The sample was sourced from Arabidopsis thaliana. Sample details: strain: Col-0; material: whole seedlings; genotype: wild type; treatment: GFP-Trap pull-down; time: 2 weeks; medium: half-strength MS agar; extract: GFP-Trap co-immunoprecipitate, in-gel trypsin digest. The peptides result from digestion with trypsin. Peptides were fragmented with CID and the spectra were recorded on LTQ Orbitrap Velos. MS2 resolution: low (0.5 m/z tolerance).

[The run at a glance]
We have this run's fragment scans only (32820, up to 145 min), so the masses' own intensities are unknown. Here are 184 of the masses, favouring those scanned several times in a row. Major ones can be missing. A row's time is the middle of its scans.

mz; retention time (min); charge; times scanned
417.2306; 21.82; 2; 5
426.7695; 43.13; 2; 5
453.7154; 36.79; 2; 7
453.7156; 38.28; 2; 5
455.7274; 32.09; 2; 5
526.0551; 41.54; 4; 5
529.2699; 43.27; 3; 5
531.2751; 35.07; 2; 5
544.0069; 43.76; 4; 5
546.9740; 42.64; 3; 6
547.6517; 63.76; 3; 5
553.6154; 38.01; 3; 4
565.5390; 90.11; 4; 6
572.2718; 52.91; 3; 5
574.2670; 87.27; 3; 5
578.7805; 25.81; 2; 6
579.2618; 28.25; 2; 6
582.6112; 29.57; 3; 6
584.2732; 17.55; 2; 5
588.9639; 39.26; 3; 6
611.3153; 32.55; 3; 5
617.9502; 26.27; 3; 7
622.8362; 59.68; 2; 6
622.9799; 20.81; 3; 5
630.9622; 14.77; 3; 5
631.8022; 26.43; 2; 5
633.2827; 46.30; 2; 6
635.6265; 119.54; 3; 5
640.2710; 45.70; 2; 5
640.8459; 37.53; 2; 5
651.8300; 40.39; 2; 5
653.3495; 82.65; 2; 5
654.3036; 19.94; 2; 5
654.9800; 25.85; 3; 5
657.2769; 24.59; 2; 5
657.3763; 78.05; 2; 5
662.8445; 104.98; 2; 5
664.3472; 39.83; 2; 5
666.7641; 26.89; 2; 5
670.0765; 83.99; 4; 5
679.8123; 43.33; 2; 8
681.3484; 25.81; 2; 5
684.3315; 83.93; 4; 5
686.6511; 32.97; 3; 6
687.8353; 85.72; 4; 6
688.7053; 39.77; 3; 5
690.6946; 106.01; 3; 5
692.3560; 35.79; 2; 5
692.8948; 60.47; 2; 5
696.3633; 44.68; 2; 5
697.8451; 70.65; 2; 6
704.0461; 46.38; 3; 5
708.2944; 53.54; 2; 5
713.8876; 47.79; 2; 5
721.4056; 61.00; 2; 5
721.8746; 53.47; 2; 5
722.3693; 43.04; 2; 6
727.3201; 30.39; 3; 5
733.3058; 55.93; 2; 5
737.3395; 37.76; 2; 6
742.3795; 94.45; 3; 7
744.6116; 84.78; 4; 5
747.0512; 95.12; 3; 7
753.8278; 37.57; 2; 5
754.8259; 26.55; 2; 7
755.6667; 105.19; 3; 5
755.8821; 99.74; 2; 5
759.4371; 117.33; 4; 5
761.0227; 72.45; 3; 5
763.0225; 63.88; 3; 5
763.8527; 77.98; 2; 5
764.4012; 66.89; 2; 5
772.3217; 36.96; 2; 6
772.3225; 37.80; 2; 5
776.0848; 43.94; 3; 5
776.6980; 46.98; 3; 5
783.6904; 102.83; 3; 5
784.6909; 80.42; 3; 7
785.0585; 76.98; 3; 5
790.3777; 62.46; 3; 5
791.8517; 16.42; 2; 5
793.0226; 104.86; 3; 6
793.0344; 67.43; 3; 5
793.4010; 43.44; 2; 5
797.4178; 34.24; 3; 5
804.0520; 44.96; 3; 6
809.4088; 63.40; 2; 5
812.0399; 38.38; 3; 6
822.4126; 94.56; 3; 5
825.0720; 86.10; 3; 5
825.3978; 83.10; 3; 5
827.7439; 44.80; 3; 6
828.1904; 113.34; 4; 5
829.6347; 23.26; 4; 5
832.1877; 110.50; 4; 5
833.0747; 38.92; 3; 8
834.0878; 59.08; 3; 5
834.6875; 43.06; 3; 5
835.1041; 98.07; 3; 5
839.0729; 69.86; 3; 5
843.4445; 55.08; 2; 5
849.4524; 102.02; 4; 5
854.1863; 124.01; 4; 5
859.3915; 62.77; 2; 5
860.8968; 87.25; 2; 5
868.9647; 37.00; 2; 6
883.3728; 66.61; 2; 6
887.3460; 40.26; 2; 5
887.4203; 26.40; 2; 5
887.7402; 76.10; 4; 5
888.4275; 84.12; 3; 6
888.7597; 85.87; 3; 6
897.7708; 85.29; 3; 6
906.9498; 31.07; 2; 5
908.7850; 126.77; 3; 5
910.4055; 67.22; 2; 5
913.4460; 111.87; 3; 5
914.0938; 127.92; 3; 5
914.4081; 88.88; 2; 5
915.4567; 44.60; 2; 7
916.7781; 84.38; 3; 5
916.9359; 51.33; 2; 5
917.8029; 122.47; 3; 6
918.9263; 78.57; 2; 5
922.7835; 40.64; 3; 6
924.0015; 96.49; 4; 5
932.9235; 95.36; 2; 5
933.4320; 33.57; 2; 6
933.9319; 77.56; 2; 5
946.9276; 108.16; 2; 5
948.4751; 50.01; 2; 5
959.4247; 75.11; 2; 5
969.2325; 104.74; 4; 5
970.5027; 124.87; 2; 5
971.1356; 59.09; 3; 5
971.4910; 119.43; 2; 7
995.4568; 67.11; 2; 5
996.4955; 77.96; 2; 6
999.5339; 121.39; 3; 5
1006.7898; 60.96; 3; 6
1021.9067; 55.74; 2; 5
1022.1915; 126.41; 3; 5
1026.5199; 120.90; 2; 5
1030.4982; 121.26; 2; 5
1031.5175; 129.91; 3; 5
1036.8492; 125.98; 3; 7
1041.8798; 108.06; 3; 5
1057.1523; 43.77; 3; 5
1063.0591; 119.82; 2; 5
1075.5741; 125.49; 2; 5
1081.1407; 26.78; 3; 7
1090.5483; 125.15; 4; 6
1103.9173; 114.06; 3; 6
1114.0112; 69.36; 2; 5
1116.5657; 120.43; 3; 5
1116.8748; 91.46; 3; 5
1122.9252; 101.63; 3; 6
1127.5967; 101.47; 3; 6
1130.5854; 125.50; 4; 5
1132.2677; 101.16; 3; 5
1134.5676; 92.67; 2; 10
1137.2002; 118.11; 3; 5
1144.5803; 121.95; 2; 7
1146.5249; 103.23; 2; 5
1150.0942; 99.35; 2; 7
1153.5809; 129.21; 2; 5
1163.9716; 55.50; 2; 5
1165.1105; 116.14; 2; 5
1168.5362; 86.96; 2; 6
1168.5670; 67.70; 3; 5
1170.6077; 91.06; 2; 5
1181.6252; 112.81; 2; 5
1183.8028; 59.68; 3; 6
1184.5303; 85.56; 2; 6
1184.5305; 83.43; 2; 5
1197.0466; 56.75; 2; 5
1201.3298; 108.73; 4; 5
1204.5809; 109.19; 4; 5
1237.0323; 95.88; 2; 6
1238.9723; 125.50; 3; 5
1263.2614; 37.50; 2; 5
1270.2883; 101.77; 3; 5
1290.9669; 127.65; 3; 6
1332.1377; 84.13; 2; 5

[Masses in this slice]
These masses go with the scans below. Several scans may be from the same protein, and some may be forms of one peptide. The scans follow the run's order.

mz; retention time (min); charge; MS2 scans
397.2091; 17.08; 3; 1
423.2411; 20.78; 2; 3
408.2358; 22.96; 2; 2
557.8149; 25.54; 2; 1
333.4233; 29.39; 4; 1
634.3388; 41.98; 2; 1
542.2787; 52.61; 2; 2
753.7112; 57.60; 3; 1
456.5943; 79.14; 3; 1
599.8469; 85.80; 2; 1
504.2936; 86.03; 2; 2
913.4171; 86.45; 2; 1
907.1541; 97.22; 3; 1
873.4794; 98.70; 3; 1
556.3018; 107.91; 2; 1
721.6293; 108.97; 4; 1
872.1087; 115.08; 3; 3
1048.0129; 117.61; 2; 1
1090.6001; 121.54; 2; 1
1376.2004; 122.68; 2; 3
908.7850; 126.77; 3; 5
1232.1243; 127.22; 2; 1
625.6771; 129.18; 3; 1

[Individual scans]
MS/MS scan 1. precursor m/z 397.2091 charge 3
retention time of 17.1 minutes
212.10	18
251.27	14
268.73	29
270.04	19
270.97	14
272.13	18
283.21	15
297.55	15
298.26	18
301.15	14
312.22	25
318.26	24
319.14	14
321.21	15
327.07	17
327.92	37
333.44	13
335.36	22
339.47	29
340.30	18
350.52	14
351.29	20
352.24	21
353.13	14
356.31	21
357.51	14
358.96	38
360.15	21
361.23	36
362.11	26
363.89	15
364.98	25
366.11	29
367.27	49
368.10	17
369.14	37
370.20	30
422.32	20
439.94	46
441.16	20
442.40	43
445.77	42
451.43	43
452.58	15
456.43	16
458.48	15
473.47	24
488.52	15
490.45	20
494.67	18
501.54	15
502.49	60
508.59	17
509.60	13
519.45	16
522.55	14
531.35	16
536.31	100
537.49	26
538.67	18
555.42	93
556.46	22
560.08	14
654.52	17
Candidate sequences:
* DALHVGGVEHR	99%
Fragment matches: 268.73 b5 2+, 272.13 a3, 312.22 y2, 327.92 y6 2+, 358.96 y10 3+, 439.94 b9 2+, 445.77 y8 2+, 502.49 y9 2+, 536.31 b5, 537.49 b5 isotope

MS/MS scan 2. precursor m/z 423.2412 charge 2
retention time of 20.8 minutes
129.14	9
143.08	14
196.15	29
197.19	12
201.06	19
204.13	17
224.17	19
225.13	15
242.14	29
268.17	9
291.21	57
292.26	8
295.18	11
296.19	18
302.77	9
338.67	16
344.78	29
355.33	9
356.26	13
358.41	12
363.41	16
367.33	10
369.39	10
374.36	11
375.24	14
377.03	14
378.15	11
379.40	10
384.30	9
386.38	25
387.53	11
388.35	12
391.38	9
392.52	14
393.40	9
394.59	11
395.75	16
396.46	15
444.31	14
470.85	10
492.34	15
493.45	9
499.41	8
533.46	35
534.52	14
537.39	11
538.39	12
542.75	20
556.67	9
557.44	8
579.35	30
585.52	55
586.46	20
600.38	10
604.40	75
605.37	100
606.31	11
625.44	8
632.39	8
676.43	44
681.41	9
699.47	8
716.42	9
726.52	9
Candidate sequences:
* QLAELSGK	80%
Fragment matches: 129.14 y1-H2O, 204.13 y2, 224.17 b2-H2O, 242.14 b2, 291.21 y3, 295.18 b3-H2O, 296.19 b3-NH3, 533.46 y5, 534.52 y5 isotope, 537.39 b5-H2O, 604.40 y6, 625.44 b6-NH3, 681.41 b7-H2O

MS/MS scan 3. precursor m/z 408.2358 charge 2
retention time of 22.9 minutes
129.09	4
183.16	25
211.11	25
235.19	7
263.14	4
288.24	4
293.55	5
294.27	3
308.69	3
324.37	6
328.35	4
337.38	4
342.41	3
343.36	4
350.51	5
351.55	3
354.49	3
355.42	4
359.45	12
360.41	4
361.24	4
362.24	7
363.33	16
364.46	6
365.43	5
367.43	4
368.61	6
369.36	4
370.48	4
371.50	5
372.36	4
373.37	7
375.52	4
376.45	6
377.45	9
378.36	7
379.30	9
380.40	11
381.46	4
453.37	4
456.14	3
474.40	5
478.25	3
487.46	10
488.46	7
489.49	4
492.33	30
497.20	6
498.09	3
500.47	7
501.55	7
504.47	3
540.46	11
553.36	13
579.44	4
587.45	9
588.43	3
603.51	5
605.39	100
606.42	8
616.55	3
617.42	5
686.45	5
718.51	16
Candidate sequences:
* PLLETSR	95%
Fragment matches: 183.16 a2, 211.11 b2, 324.37 b3, 363.33 y3, 364.46 y3 isotope, 453.37 b4, 474.40 y4-H2O, 492.33 y4, 587.45 y5-H2O, 605.39 y5, 606.42 y5 isotope, 718.51 y6

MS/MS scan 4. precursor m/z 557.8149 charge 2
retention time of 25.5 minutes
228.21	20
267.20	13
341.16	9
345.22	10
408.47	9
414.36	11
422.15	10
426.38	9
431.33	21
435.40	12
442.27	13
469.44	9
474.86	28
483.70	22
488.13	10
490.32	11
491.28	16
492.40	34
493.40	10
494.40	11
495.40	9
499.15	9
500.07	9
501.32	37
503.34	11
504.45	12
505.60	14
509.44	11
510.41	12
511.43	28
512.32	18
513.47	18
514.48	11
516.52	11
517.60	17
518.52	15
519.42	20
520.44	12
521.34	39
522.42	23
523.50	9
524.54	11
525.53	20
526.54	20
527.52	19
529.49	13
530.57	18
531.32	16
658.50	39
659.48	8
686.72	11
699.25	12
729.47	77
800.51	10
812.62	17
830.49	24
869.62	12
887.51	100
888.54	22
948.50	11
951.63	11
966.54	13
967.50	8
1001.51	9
Candidate sequences:
* INGTANINAVK	99%
Fragment matches: 228.21 b2, 267.20 b3-H2O, 431.33 y4, 492.40 y10-H2O 2+, 501.32 y10 2+, 658.50 y6, 659.48 y6 isotope, 729.47 y7, 830.49 y8, 887.51 y9, 888.54 y9 isotope, 1001.51 y10

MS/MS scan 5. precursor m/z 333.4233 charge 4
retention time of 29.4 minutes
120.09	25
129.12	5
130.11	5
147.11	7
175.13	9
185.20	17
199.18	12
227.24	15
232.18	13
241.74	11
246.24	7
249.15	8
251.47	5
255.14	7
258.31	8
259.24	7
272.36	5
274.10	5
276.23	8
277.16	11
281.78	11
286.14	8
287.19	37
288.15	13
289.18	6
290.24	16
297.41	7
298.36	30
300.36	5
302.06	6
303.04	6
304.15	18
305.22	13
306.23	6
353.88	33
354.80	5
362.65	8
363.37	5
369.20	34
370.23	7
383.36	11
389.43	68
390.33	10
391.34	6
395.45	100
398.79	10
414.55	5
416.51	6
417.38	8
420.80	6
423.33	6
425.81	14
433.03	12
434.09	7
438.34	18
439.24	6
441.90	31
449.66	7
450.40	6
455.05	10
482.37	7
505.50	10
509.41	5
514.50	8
Candidate sequences:
* FREC(+71.04)ELIHGR	90%
Fragment matches: 120.09 F immonium, 175.13 y1, 185.20 y3 2+, 232.18 y2, 241.74 y4 2+, 276.23 a2, 287.19 b2-NH3, 298.36 y5 2+, 304.15 b2 or b4 2+, 369.20 y3, 370.23 y3 isotope, 395.45 y9 3+, 433.03 b3

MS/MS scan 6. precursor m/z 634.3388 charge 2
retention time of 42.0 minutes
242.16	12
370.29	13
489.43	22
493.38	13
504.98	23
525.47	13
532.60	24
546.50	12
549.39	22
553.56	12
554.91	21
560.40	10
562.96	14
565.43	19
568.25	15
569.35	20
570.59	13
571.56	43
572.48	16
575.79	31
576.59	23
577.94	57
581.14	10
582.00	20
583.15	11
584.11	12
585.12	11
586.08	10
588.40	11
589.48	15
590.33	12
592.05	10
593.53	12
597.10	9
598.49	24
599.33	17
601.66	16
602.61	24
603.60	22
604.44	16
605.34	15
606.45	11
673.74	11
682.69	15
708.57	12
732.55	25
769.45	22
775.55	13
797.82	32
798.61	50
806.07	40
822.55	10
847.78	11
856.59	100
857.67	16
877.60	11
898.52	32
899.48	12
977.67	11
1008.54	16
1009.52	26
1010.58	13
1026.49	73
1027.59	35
Candidate sequences:
* LKQEEFFGAAK	99%
Fragment matches: 242.16 b2, 370.29 b3, 493.38 y5, 577.94 y10 2+, 769.45 y7, 775.55 b6, 898.52 y8, 899.48 y8 isotope, 1008.54 y9-H2O, 1009.52 y9-NH3, 1010.58 y9-NH3 isotope, 1026.49 y9, 1027.59 y9 isotope

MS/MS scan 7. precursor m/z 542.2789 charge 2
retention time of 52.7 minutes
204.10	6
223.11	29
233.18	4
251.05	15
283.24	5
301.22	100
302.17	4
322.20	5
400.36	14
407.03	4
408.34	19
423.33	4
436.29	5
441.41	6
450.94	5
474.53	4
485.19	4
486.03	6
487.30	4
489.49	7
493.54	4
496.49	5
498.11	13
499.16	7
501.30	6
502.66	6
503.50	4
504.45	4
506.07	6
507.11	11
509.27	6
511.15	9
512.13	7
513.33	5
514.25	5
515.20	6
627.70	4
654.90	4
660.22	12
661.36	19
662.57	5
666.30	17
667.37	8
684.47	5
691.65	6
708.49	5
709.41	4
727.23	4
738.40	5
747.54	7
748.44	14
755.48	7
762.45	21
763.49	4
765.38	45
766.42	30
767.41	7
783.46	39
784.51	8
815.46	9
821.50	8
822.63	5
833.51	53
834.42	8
Candidate sequences:
* SYATNFVPGK	99%
Fragment matches: 204.10 y2, 223.11 a2, 233.18 b2-H2O, 251.05 b2, 283.24 y3-H2O, 301.22 y3, 322.20 b3, 400.36 y4, 408.34 y8-H2O 2+, 423.33 b4, 509.27 a5, 661.36 y6, 666.30 b6-H2O, 684.47 b6, 762.45 y7, 763.49 y7 isotope, 765.38 b7-H2O, 783.46 b7, 784.51 b7 isotope, 815.46 y8-H2O, 833.51 y8, 834.42 y8 isotope

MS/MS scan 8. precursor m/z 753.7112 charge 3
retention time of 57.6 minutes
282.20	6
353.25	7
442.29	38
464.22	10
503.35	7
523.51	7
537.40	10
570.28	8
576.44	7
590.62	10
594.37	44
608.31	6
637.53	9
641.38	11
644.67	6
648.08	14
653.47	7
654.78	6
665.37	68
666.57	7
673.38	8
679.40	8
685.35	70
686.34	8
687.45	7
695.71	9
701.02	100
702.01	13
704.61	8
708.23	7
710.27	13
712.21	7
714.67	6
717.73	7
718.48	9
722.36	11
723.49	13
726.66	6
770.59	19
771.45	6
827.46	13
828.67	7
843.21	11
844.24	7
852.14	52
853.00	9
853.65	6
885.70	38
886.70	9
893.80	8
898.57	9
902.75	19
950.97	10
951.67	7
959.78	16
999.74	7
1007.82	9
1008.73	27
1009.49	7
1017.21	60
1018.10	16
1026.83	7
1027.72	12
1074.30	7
Candidate sequences:
* ILDNTYGNGTANTALVYHHGK	90%
Fragment matches: 570.28 y10 2+, 641.38 y5, 685.35 y13 2+, 722.36 y6-H2O, 770.59 y15 2+, 852.14 y16 2+, 853.65 y7, 902.75 y17 2+, 959.78 y18 2+ or b18 2+, 1017.21 y19 2+

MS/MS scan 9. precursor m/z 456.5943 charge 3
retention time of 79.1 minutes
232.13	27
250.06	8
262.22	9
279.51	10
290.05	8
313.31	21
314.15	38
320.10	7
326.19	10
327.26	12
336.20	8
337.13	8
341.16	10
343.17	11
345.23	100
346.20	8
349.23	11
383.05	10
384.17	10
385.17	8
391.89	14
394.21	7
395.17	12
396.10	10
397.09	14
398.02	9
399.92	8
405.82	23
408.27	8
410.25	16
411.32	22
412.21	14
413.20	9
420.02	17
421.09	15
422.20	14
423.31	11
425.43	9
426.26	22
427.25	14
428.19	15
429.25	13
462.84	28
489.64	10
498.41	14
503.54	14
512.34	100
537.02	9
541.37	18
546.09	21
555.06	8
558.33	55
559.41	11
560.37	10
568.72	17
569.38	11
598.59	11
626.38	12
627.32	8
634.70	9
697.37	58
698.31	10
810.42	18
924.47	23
Candidate sequences:
* VSSGLAGAVPPSLGR	60%
* VSSGLAGVAPPSLGR	5%
These differ by one swap of neighbours.
Fragment matches (first sequence): 232.13 y2, 345.23 y3, 426.26 b5-H2O, 462.84 y10 2+, 512.34 b12 2+, 568.72 b13 2+, 626.38 y6, 924.47 y10

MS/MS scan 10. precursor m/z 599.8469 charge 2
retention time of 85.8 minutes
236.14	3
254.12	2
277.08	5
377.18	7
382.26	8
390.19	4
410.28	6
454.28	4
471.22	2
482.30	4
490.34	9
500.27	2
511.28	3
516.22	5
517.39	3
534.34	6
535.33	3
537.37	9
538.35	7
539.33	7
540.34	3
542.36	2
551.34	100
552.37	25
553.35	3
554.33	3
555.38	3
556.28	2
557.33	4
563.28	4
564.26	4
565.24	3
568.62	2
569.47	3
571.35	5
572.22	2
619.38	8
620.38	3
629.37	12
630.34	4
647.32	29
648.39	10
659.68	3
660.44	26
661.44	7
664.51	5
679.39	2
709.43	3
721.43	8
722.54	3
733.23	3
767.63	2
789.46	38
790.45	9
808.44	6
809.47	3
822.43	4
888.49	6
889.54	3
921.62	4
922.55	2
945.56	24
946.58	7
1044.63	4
Candidate sequences:
* GPVGVEGLLTTR	99%
Fragment matches: 236.14 b3-H2O, 254.12 b3, 377.18 y3, 382.26 a5, 410.28 b5, 490.34 y4, 511.28 a6, 539.33 b6, 540.34 b6 isotope, 660.44 y6, 661.44 y6 isotope, 709.43 b8, 789.46 y7, 790.45 y7 isotope, 822.43 b9, 888.49 y8, 889.54 y8 isotope, 945.56 y9, 946.58 y9 isotope, 1044.63 y10

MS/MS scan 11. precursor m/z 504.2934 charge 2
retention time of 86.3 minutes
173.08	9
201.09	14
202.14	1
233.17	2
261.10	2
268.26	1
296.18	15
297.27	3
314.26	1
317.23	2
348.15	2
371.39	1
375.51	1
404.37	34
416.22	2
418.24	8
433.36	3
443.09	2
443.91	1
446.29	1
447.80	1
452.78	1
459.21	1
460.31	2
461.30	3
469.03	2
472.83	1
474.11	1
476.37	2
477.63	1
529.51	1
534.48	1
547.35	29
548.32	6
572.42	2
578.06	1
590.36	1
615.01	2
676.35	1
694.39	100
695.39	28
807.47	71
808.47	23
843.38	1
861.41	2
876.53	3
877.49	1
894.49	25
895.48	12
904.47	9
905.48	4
Candidate sequences:
* LSIFETGIK	99%
Fragment matches: 173.08 a2, 201.09 b2, 296.18 b3-H2O, 317.23 y3, 404.37 y7 2+, 418.24 y4, 433.36 a4, 461.30 b4, 547.35 y5, 548.32 y5 isotope, 572.42 b5-H2O, 694.39 y6, 695.39 y6 isotope, 807.47 y7, 808.47 y7 isotope, 876.53 y8-H2O, 894.49 y8, 895.48 y8 isotope

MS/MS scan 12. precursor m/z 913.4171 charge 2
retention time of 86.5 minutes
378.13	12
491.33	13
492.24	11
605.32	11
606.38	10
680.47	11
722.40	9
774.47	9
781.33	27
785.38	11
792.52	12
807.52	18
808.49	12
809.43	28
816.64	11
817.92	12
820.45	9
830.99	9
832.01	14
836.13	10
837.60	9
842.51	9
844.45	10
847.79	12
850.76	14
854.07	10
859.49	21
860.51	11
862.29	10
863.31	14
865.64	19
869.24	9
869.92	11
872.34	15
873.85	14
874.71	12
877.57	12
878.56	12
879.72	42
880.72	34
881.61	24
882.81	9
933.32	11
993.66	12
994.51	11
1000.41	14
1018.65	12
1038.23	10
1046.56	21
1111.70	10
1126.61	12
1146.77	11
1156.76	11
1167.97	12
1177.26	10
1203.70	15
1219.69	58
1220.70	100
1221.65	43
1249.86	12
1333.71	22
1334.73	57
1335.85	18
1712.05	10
Candidate sequences: unknown

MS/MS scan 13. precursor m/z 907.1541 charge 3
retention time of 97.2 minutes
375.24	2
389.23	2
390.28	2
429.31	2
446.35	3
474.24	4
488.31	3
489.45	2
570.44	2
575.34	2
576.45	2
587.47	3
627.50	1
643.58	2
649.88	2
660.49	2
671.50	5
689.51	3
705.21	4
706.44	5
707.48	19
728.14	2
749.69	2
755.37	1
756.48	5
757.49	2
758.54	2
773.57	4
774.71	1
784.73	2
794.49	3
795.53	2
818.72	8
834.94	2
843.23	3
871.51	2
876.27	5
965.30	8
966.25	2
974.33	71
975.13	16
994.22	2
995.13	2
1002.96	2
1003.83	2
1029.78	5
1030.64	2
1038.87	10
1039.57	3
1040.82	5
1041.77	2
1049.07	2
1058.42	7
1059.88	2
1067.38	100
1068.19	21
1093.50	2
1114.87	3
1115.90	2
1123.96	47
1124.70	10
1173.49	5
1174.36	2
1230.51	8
Candidate sequences:
* IFNVLGEPVDNLGPVDTRTTSPIHK	90%
Fragment matches: 375.24 b3, 474.24 b4, 587.47 b5, 705.21 y13 2+, 756.48 b7-NH3, 757.49 b7-NH3 isotope, 773.57 b7, 774.71 b7 isotope, 818.72 y15 2+, 876.27 y16 2+, 974.33 y18 2+, 1038.87 y19 2+, 1040.82 y9, 1041.77 y9 isotope, 1067.38 y20 2+, 1123.96 y21 2+, 1173.49 y22 2+, 1230.51 y23 2+

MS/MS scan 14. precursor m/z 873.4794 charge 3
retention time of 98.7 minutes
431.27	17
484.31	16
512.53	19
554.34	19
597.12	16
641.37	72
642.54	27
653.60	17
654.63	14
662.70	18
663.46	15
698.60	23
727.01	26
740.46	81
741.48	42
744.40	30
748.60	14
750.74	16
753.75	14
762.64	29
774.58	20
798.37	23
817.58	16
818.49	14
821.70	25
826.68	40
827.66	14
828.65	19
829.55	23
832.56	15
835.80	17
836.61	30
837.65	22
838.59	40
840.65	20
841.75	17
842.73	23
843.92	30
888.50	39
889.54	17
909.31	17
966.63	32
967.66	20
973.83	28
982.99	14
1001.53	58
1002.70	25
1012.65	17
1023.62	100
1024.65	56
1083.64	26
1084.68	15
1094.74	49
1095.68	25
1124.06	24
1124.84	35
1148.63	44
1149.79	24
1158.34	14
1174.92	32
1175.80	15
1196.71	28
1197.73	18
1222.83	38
Candidate sequences:
* GVLTGEDARIAIQAGAAGIIVSNHGAR isolated at M+1	99%
Fragment matches: 512.53 y10 2+ or y16 3+, 554.34 y5, 641.37 y6, 642.54 y6 isotope, 698.60 b14 2+, 727.01 b15 2+, 740.46 y7, 741.48 y7 isotope, 762.64 b16 2+, 817.58 b18-H2O 2+, 826.68 b18 2+, 966.63 y9, 967.66 y9 isotope, 973.83 y20 2+, 1012.65 b10, 1023.62 y10, 1024.65 y10 isotope, 1083.64 b11, 1084.68 b11 isotope, 1094.74 y11, 1124.06 y23 2+, 1158.34 b24 2+, 1174.92 y24 2+, 1196.71 b12, 1197.73 b12 isotope

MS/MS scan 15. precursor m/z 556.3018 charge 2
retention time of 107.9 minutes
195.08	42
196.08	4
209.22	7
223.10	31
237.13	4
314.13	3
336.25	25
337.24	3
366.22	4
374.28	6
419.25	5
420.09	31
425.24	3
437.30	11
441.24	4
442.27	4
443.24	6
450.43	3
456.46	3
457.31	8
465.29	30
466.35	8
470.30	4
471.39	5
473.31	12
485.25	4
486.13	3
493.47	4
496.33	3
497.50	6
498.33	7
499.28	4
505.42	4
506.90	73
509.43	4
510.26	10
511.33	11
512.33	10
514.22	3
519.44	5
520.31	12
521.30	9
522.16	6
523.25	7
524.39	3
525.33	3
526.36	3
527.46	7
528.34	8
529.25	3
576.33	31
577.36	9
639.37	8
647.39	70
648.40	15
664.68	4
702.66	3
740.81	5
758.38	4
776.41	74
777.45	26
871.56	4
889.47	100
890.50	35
Candidate sequences:
* VMSFSSVKAR	95%
Fragment matches: 374.28 y3, 437.30 a4, 465.29 b4, 466.35 b4 isotope, 473.31 y4, 506.90 y9 2+, 639.37 b6, 647.39 y6, 648.40 y6 isotope

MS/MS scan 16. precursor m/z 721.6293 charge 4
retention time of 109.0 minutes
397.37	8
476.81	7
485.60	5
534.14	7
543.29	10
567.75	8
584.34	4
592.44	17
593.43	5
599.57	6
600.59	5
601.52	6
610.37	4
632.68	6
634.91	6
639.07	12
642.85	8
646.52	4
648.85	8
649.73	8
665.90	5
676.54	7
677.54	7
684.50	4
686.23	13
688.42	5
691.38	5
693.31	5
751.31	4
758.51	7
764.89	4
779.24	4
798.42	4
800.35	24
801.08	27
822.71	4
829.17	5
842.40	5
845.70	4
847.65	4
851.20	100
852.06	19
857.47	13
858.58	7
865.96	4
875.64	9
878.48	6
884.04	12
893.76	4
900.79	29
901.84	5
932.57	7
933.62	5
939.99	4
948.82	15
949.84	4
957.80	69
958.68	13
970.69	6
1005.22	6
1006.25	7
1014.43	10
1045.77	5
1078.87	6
Candidate sequences:
* GRDTLGQEINVTC(+57.02)E(+14.02)VQQLLGNNRVR	35%
Fragment matches: 543.29 b5, 592.44 b11 2+, 639.07 y16 3+, 642.85 b12 2+, 800.35 y13 2+, 851.20 y14 2+, 857.47 b8, 858.58 b8 isotope, 900.79 y15 2+, 957.80 y16 2+, 1014.43 y17 2+

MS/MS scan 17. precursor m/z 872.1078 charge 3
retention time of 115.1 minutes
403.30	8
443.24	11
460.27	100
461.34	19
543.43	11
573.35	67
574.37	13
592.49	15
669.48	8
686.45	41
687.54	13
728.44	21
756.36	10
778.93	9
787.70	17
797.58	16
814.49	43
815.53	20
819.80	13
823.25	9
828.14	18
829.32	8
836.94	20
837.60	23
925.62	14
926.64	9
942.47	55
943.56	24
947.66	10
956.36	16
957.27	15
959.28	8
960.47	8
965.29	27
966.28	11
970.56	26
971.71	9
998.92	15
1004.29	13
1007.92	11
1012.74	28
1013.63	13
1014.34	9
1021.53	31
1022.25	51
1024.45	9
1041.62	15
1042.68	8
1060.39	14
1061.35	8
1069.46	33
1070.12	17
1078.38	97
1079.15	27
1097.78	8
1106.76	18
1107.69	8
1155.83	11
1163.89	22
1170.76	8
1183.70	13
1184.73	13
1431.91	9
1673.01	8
Candidate sequences:
* GRDTLGQEINVTC(+57.02)EVQQLLGNNR	99%
Fragment matches: 403.30 y3, 443.24 y4-NH3, 460.27 y4, 461.34 y4 isotope, 573.35 y5, 574.37 y5 isotope, 592.49 b11 2+, 669.48 y6-NH3, 686.45 y6, 687.54 y6 isotope, 728.44 b7, 787.70 b14 2+, 814.49 y7, 815.53 y7 isotope, 823.25 y14 2+, 828.14 b15-H2O 2+, 836.94 b15 2+, 942.47 y8, 943.56 y8 isotope, 965.29 b17 2+, 970.56 b9, 971.71 b9 isotope, 1007.92 y17 2+, 1012.74 b18-H2O 2+, 1021.53 b18 2+, 1041.62 y9, 1042.68 y9 isotope, 1078.38 b19 2+, 1097.78 b20-H2O 2+, 1106.76 b20 2+, 1163.89 b21 2+, 1170.76 y10, 1183.70 b11

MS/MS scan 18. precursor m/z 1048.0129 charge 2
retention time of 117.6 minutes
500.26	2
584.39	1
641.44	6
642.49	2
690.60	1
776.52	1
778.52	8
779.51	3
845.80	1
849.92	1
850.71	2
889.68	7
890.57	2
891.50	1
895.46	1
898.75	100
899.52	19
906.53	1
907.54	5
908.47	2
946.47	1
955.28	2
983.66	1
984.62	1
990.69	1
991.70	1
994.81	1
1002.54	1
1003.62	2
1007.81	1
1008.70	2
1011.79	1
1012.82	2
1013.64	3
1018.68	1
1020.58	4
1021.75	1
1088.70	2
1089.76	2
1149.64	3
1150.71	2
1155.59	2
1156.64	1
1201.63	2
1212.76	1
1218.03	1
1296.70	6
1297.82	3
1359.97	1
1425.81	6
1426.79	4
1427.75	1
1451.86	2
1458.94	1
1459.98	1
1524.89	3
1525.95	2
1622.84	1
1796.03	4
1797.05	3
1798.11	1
Candidate sequences:
* WIPC(+71.04)VEFELEHGFVYR	70%
Fragment matches: 584.39 y4, 641.44 y5, 778.52 y6, 779.51 y6 isotope, 898.75 y14 2+, 907.54 y7, 908.47 y7 isotope, 1020.58 y8, 1021.75 y8 isotope, 1149.64 y9, 1150.71 y9 isotope, 1296.70 y10, 1297.82 y10 isotope, 1425.81 y11, 1524.89 y12, 1525.95 y12 isotope, 1796.03 y14, 1797.05 y14 isotope

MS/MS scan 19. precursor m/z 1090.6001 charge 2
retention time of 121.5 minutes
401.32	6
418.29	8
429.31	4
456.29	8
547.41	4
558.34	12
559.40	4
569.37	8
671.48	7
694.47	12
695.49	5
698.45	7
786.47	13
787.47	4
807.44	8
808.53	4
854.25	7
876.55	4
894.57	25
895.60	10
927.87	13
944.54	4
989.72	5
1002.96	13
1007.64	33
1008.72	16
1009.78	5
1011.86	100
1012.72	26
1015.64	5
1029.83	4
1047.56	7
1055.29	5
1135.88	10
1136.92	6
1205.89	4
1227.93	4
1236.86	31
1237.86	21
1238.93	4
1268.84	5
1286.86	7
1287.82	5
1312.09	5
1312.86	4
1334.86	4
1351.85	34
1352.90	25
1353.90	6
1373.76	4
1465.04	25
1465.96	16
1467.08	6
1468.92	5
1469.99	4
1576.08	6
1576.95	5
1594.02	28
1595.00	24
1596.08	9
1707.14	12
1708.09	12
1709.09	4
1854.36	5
Relative to scan 11, the neutral mass is about 1172.61 Da heavier. The peaks in common include scan 11's y4, y5, y6, y7 and y8. Shifted by that mass: that scan's b2 to 1373.76 (b13 here).
Candidate sequences:
* SAPAFIELDTKLSIFETGIK	99%
Fragment matches: 401.32 y4-NH3, 418.29 y4, 456.29 b5-H2O, 547.41 y5, 569.37 b6-H2O, 694.47 y6, 695.49 y6 isotope, 698.45 b7-H2O, 807.44 y7, 808.53 y7 isotope, 854.25 y15 2+, 876.55 y8-H2O, 894.57 y8, 895.60 y8 isotope, 927.87 y16 2+, 944.54 b9, 989.72 y9-H2O, 1002.96 y18-H2O 2+, 1007.64 y9, 1008.72 y9 isotope, 1011.86 y18 2+, 1135.88 y10, 1136.92 y10 isotope, 1236.86 y11, 1237.86 y11 isotope, 1268.84 b12-H2O, 1286.86 b12, 1287.82 b12 isotope, 1334.86 y12-NH3, 1351.85 y12, 1352.90 y12 isotope, 1373.76 b13, 1465.04 y13, 1465.96 y13 isotope, 1468.92 b14-H2O, 1576.08 y14-H2O, 1594.02 y14, 1595.00 y14 isotope, 1707.14 y15, 1708.09 y15 isotope

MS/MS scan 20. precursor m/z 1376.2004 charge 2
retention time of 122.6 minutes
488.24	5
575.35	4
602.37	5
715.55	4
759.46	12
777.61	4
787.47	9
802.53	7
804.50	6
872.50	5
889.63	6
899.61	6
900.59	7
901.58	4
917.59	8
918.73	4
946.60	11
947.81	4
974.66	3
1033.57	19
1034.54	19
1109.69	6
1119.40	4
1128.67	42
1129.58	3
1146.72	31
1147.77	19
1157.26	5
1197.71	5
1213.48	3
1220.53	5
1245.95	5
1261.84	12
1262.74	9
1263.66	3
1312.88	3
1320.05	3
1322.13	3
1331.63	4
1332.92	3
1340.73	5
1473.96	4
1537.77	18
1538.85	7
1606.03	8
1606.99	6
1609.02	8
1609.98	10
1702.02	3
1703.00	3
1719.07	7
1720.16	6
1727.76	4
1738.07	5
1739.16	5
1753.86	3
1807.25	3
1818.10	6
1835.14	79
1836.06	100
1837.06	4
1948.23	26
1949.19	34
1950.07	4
Candidate sequences:
* PIDNGPPILPEAYLDISGSSINPSER	99%
Fragment matches: 488.24 y4, 602.37 y5, 715.55 y6, 787.47 b8-NH3, 802.53 y7, 804.50 b8, 872.50 y8-NH3, 899.61 b9-H2O, 900.59 b9-NH3, 901.58 b9-NH3 isotope, 917.59 b9, 918.73 b9 isotope, 946.60 y9, 974.66 y18 2+, 1033.57 y10, 1146.72 y11, 1147.77 y11 isotope, 1197.71 b12-NH3, 1261.84 y12, 1262.74 y12 isotope, 1473.96 b14-NH3, 1537.77 y14, 1538.85 y14 isotope, 1606.03 b15, 1606.99 b15 isotope, 1609.02 y15, 1702.02 b16-NH3, 1703.00 b16-NH3 isotope, 1719.07 b16, 1720.16 b16 isotope, 1738.07 y16, 1739.16 y16 isotope, 1818.10 y17-NH3, 1835.14 y17, 1836.06 y17 isotope, 1948.23 y18, 1949.19 y18 isotope

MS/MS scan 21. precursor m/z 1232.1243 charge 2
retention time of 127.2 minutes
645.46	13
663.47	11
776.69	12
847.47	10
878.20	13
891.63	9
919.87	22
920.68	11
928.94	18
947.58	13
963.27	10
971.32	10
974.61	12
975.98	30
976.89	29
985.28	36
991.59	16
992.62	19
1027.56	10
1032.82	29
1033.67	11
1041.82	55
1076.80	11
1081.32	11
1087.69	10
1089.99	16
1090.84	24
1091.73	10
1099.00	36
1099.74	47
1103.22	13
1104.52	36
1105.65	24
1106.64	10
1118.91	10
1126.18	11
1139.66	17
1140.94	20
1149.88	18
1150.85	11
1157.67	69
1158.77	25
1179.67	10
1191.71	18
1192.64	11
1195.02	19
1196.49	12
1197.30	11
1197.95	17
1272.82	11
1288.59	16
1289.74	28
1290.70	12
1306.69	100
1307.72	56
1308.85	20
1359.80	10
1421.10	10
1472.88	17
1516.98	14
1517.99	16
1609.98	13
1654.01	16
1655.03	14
Candidate sequences:
* GPLNNWATHLSDPLHTTIIDTF	98%
Fragment matches: 891.63 y16 2+, 947.58 y8, 974.61 b9-NH3, 985.28 b18 2+, 991.59 b9, 1041.82 y18 2+ or b19 2+, 1087.69 b10-NH3, 1099.00 y19 2+ or b20 2+, 1104.52 b10, 1105.65 b10 isotope, 1139.66 y10-H2O, 1157.67 y10, 1158.77 y10 isotope, 1191.71 b11, 1192.64 b11 isotope, 1272.82 y11, 1288.59 b12-H2O, 1289.74 b12-NH3, 1290.70 b12-NH3 isotope, 1306.69 b12, 1307.72 b12 isotope, 1359.80 y12, 1472.88 y13, 1609.98 y14, 1654.01 b15, 1655.03 b15 isotope

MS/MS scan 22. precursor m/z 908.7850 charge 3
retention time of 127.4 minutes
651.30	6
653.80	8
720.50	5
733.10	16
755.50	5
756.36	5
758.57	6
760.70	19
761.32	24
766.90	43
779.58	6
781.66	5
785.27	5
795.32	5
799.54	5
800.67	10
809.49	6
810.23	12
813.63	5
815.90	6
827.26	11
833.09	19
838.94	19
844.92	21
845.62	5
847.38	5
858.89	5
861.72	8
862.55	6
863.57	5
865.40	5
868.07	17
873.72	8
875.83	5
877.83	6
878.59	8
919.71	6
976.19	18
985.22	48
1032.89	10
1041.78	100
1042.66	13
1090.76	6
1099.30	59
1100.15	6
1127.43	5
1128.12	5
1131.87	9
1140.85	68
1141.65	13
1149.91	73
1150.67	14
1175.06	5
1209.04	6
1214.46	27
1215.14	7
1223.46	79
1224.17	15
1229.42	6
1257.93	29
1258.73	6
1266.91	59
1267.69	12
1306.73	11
Candidate sequences:
* GPLNNWATHLSDPLHTTIIDTFSSS	98%
Fragment matches: 653.80 b12 2+, 733.10 b20 3+, 756.36 y7, 766.90 b21 3+, 827.26 b15 2+, 844.92 b23 3+, 976.19 b18-H2O 2+, 985.22 b18 2+, 1041.78 b19 2+, 1099.30 b20 2+, 1140.85 b21-H2O 2+, 1149.91 b21 2+, 1223.46 b22 2+, 1266.91 b23 2+, 1306.73 b12

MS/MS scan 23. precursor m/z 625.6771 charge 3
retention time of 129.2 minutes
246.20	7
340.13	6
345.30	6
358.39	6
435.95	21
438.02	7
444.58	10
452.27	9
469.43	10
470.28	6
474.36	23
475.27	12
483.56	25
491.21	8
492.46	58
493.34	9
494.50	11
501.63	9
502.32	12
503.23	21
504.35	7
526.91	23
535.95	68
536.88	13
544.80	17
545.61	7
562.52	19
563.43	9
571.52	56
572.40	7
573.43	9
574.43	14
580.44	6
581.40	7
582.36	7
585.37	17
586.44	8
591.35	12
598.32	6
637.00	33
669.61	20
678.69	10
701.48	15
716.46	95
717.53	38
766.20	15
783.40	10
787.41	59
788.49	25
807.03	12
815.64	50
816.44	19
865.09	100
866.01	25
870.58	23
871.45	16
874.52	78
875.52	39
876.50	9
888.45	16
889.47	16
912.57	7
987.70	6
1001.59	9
Candidate sequences:
* QLDYVPATISALEEVVK	99%
Fragment matches: 246.20 y2, 340.13 b3-NH3, 345.30 y3, 435.95 b8-H2O 2+, 438.02 y8 2+, 474.36 y4, 492.46 b9-H2O 2+, 494.50 y9 2+, 501.63 b9 2+, 502.32 b4-H2O, 503.23 b4-NH3, 504.35 b4-NH3 isotope, 535.95 b10-H2O 2+ or y10-H2O 2+, 544.80 y10 2+ or b10 2+, 571.52 b11-H2O 2+ or y11-H2O 2+, 585.37 y5-H2O, 586.44 y5-H2O isotope, 591.35 a5, 637.00 b12 2+, 678.69 y13 2+, 701.48 b13 2+, 716.46 y6, 717.53 y6 isotope, 766.20 b14 2+, 787.41 b7 or y7, 815.64 b15 2+, 865.09 b16 2+, 874.52 y8, 875.52 y8 isotope, 888.45 b8, 987.70 y9, 1001.59 b9

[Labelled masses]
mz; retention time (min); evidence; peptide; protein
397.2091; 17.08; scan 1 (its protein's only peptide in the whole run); DALHVGGVEHR; PSL5 (rests on one peptide)
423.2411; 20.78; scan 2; QLAELSGK (uncertain); PGK3, if the peptide is right
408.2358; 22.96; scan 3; PLLETSR; MOD1
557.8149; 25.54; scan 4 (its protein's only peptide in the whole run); INGTANINAVK; NAD(P)-binding Rossmann-fold superfamily protein (Q949S7) (rests on one peptide)
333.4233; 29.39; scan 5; FREC(+71.04)ELIHGR; LHCB4.1 (or a close relative)
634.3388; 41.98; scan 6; LKQEEFFGAAK; CCD1
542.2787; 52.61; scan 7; SYATNFVPGK; LHCB2.2
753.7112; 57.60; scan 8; ILDNTYGNGTANTALVYHHGK; CCD1
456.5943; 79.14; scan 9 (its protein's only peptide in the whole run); VSSGLAGAVPPSLGR (uncertain); CALS10, if the peptide is right (rests on one peptide)
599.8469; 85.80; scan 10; GPVGVEGLLTTR; P5CSA (or a close relative)
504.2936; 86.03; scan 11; LSIFETGIK; atpB
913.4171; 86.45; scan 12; unknown; -
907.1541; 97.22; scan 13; IFNVLGEPVDNLGPVDTRTTSPIHK; atpB
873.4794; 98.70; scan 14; GVLTGEDARIAIQAGAAGIIVSNHGAR isolated at M+1; GLO1 (or a close relative)
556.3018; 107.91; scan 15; VMSFSSVKAR; At5g16150
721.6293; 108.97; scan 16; GRDTLGQEINVTC(+57.02)E(+14.02)VQQLLGNNRVR (only a guess); atpB, if the peptide is right
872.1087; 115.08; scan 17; GRDTLGQEINVTC(+57.02)EVQQLLGNNR; atpB
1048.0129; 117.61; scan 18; WIPC(+71.04)VEFELEHGFVYR (uncertain); RBCS-2B (or a close relative), if the peptide is right
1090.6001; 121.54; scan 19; SAPAFIELDTKLSIFETGIK; atpB
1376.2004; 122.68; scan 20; PIDNGPPILPEAYLDISGSSINPSER; VHA-B3 (or a close relative)
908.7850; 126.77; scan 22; GPLNNWATHLSDPLHTTIIDTFSSS; LHCB4.1 (or a close relative)
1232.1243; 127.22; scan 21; GPLNNWATHLSDPLHTTIIDTF; LHCB4.1 (or a close relative)
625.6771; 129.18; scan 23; QLDYVPATISALEEVVK; GLO1 (or a close relative)

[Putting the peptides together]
- Scans 5, 21 and 22: 3 peptides of Chlorophyll a-b binding protein CP29.1, chloroplastic (LHCB4.1, Q07473). These scans cover residues 136-145 and 266-290 of its 290 residues. Each could also come from a close relative.
- Scans 6 and 8: 2 peptides of Carotenoid 9,10(9',10')-cleavage dioxygenase 1 (CCD1, O65572). These scans cover residues 125-135 and 162-182 of its 538 residues.
- Scans 11, 13, 17 and 19: 4 peptides of ATP synthase subunit beta, chloroplastic (atpB, P19366). These scans cover residues 51-73 and 110-154 of its 498 residues. Scan 16 may belong here too.
- Scans 14 and 23: 2 peptides of Glycolate oxidase 1 (GLO1, Q9LRR9). These scans cover residues 231-274 of its 367 residues. Each could also come from a close relative.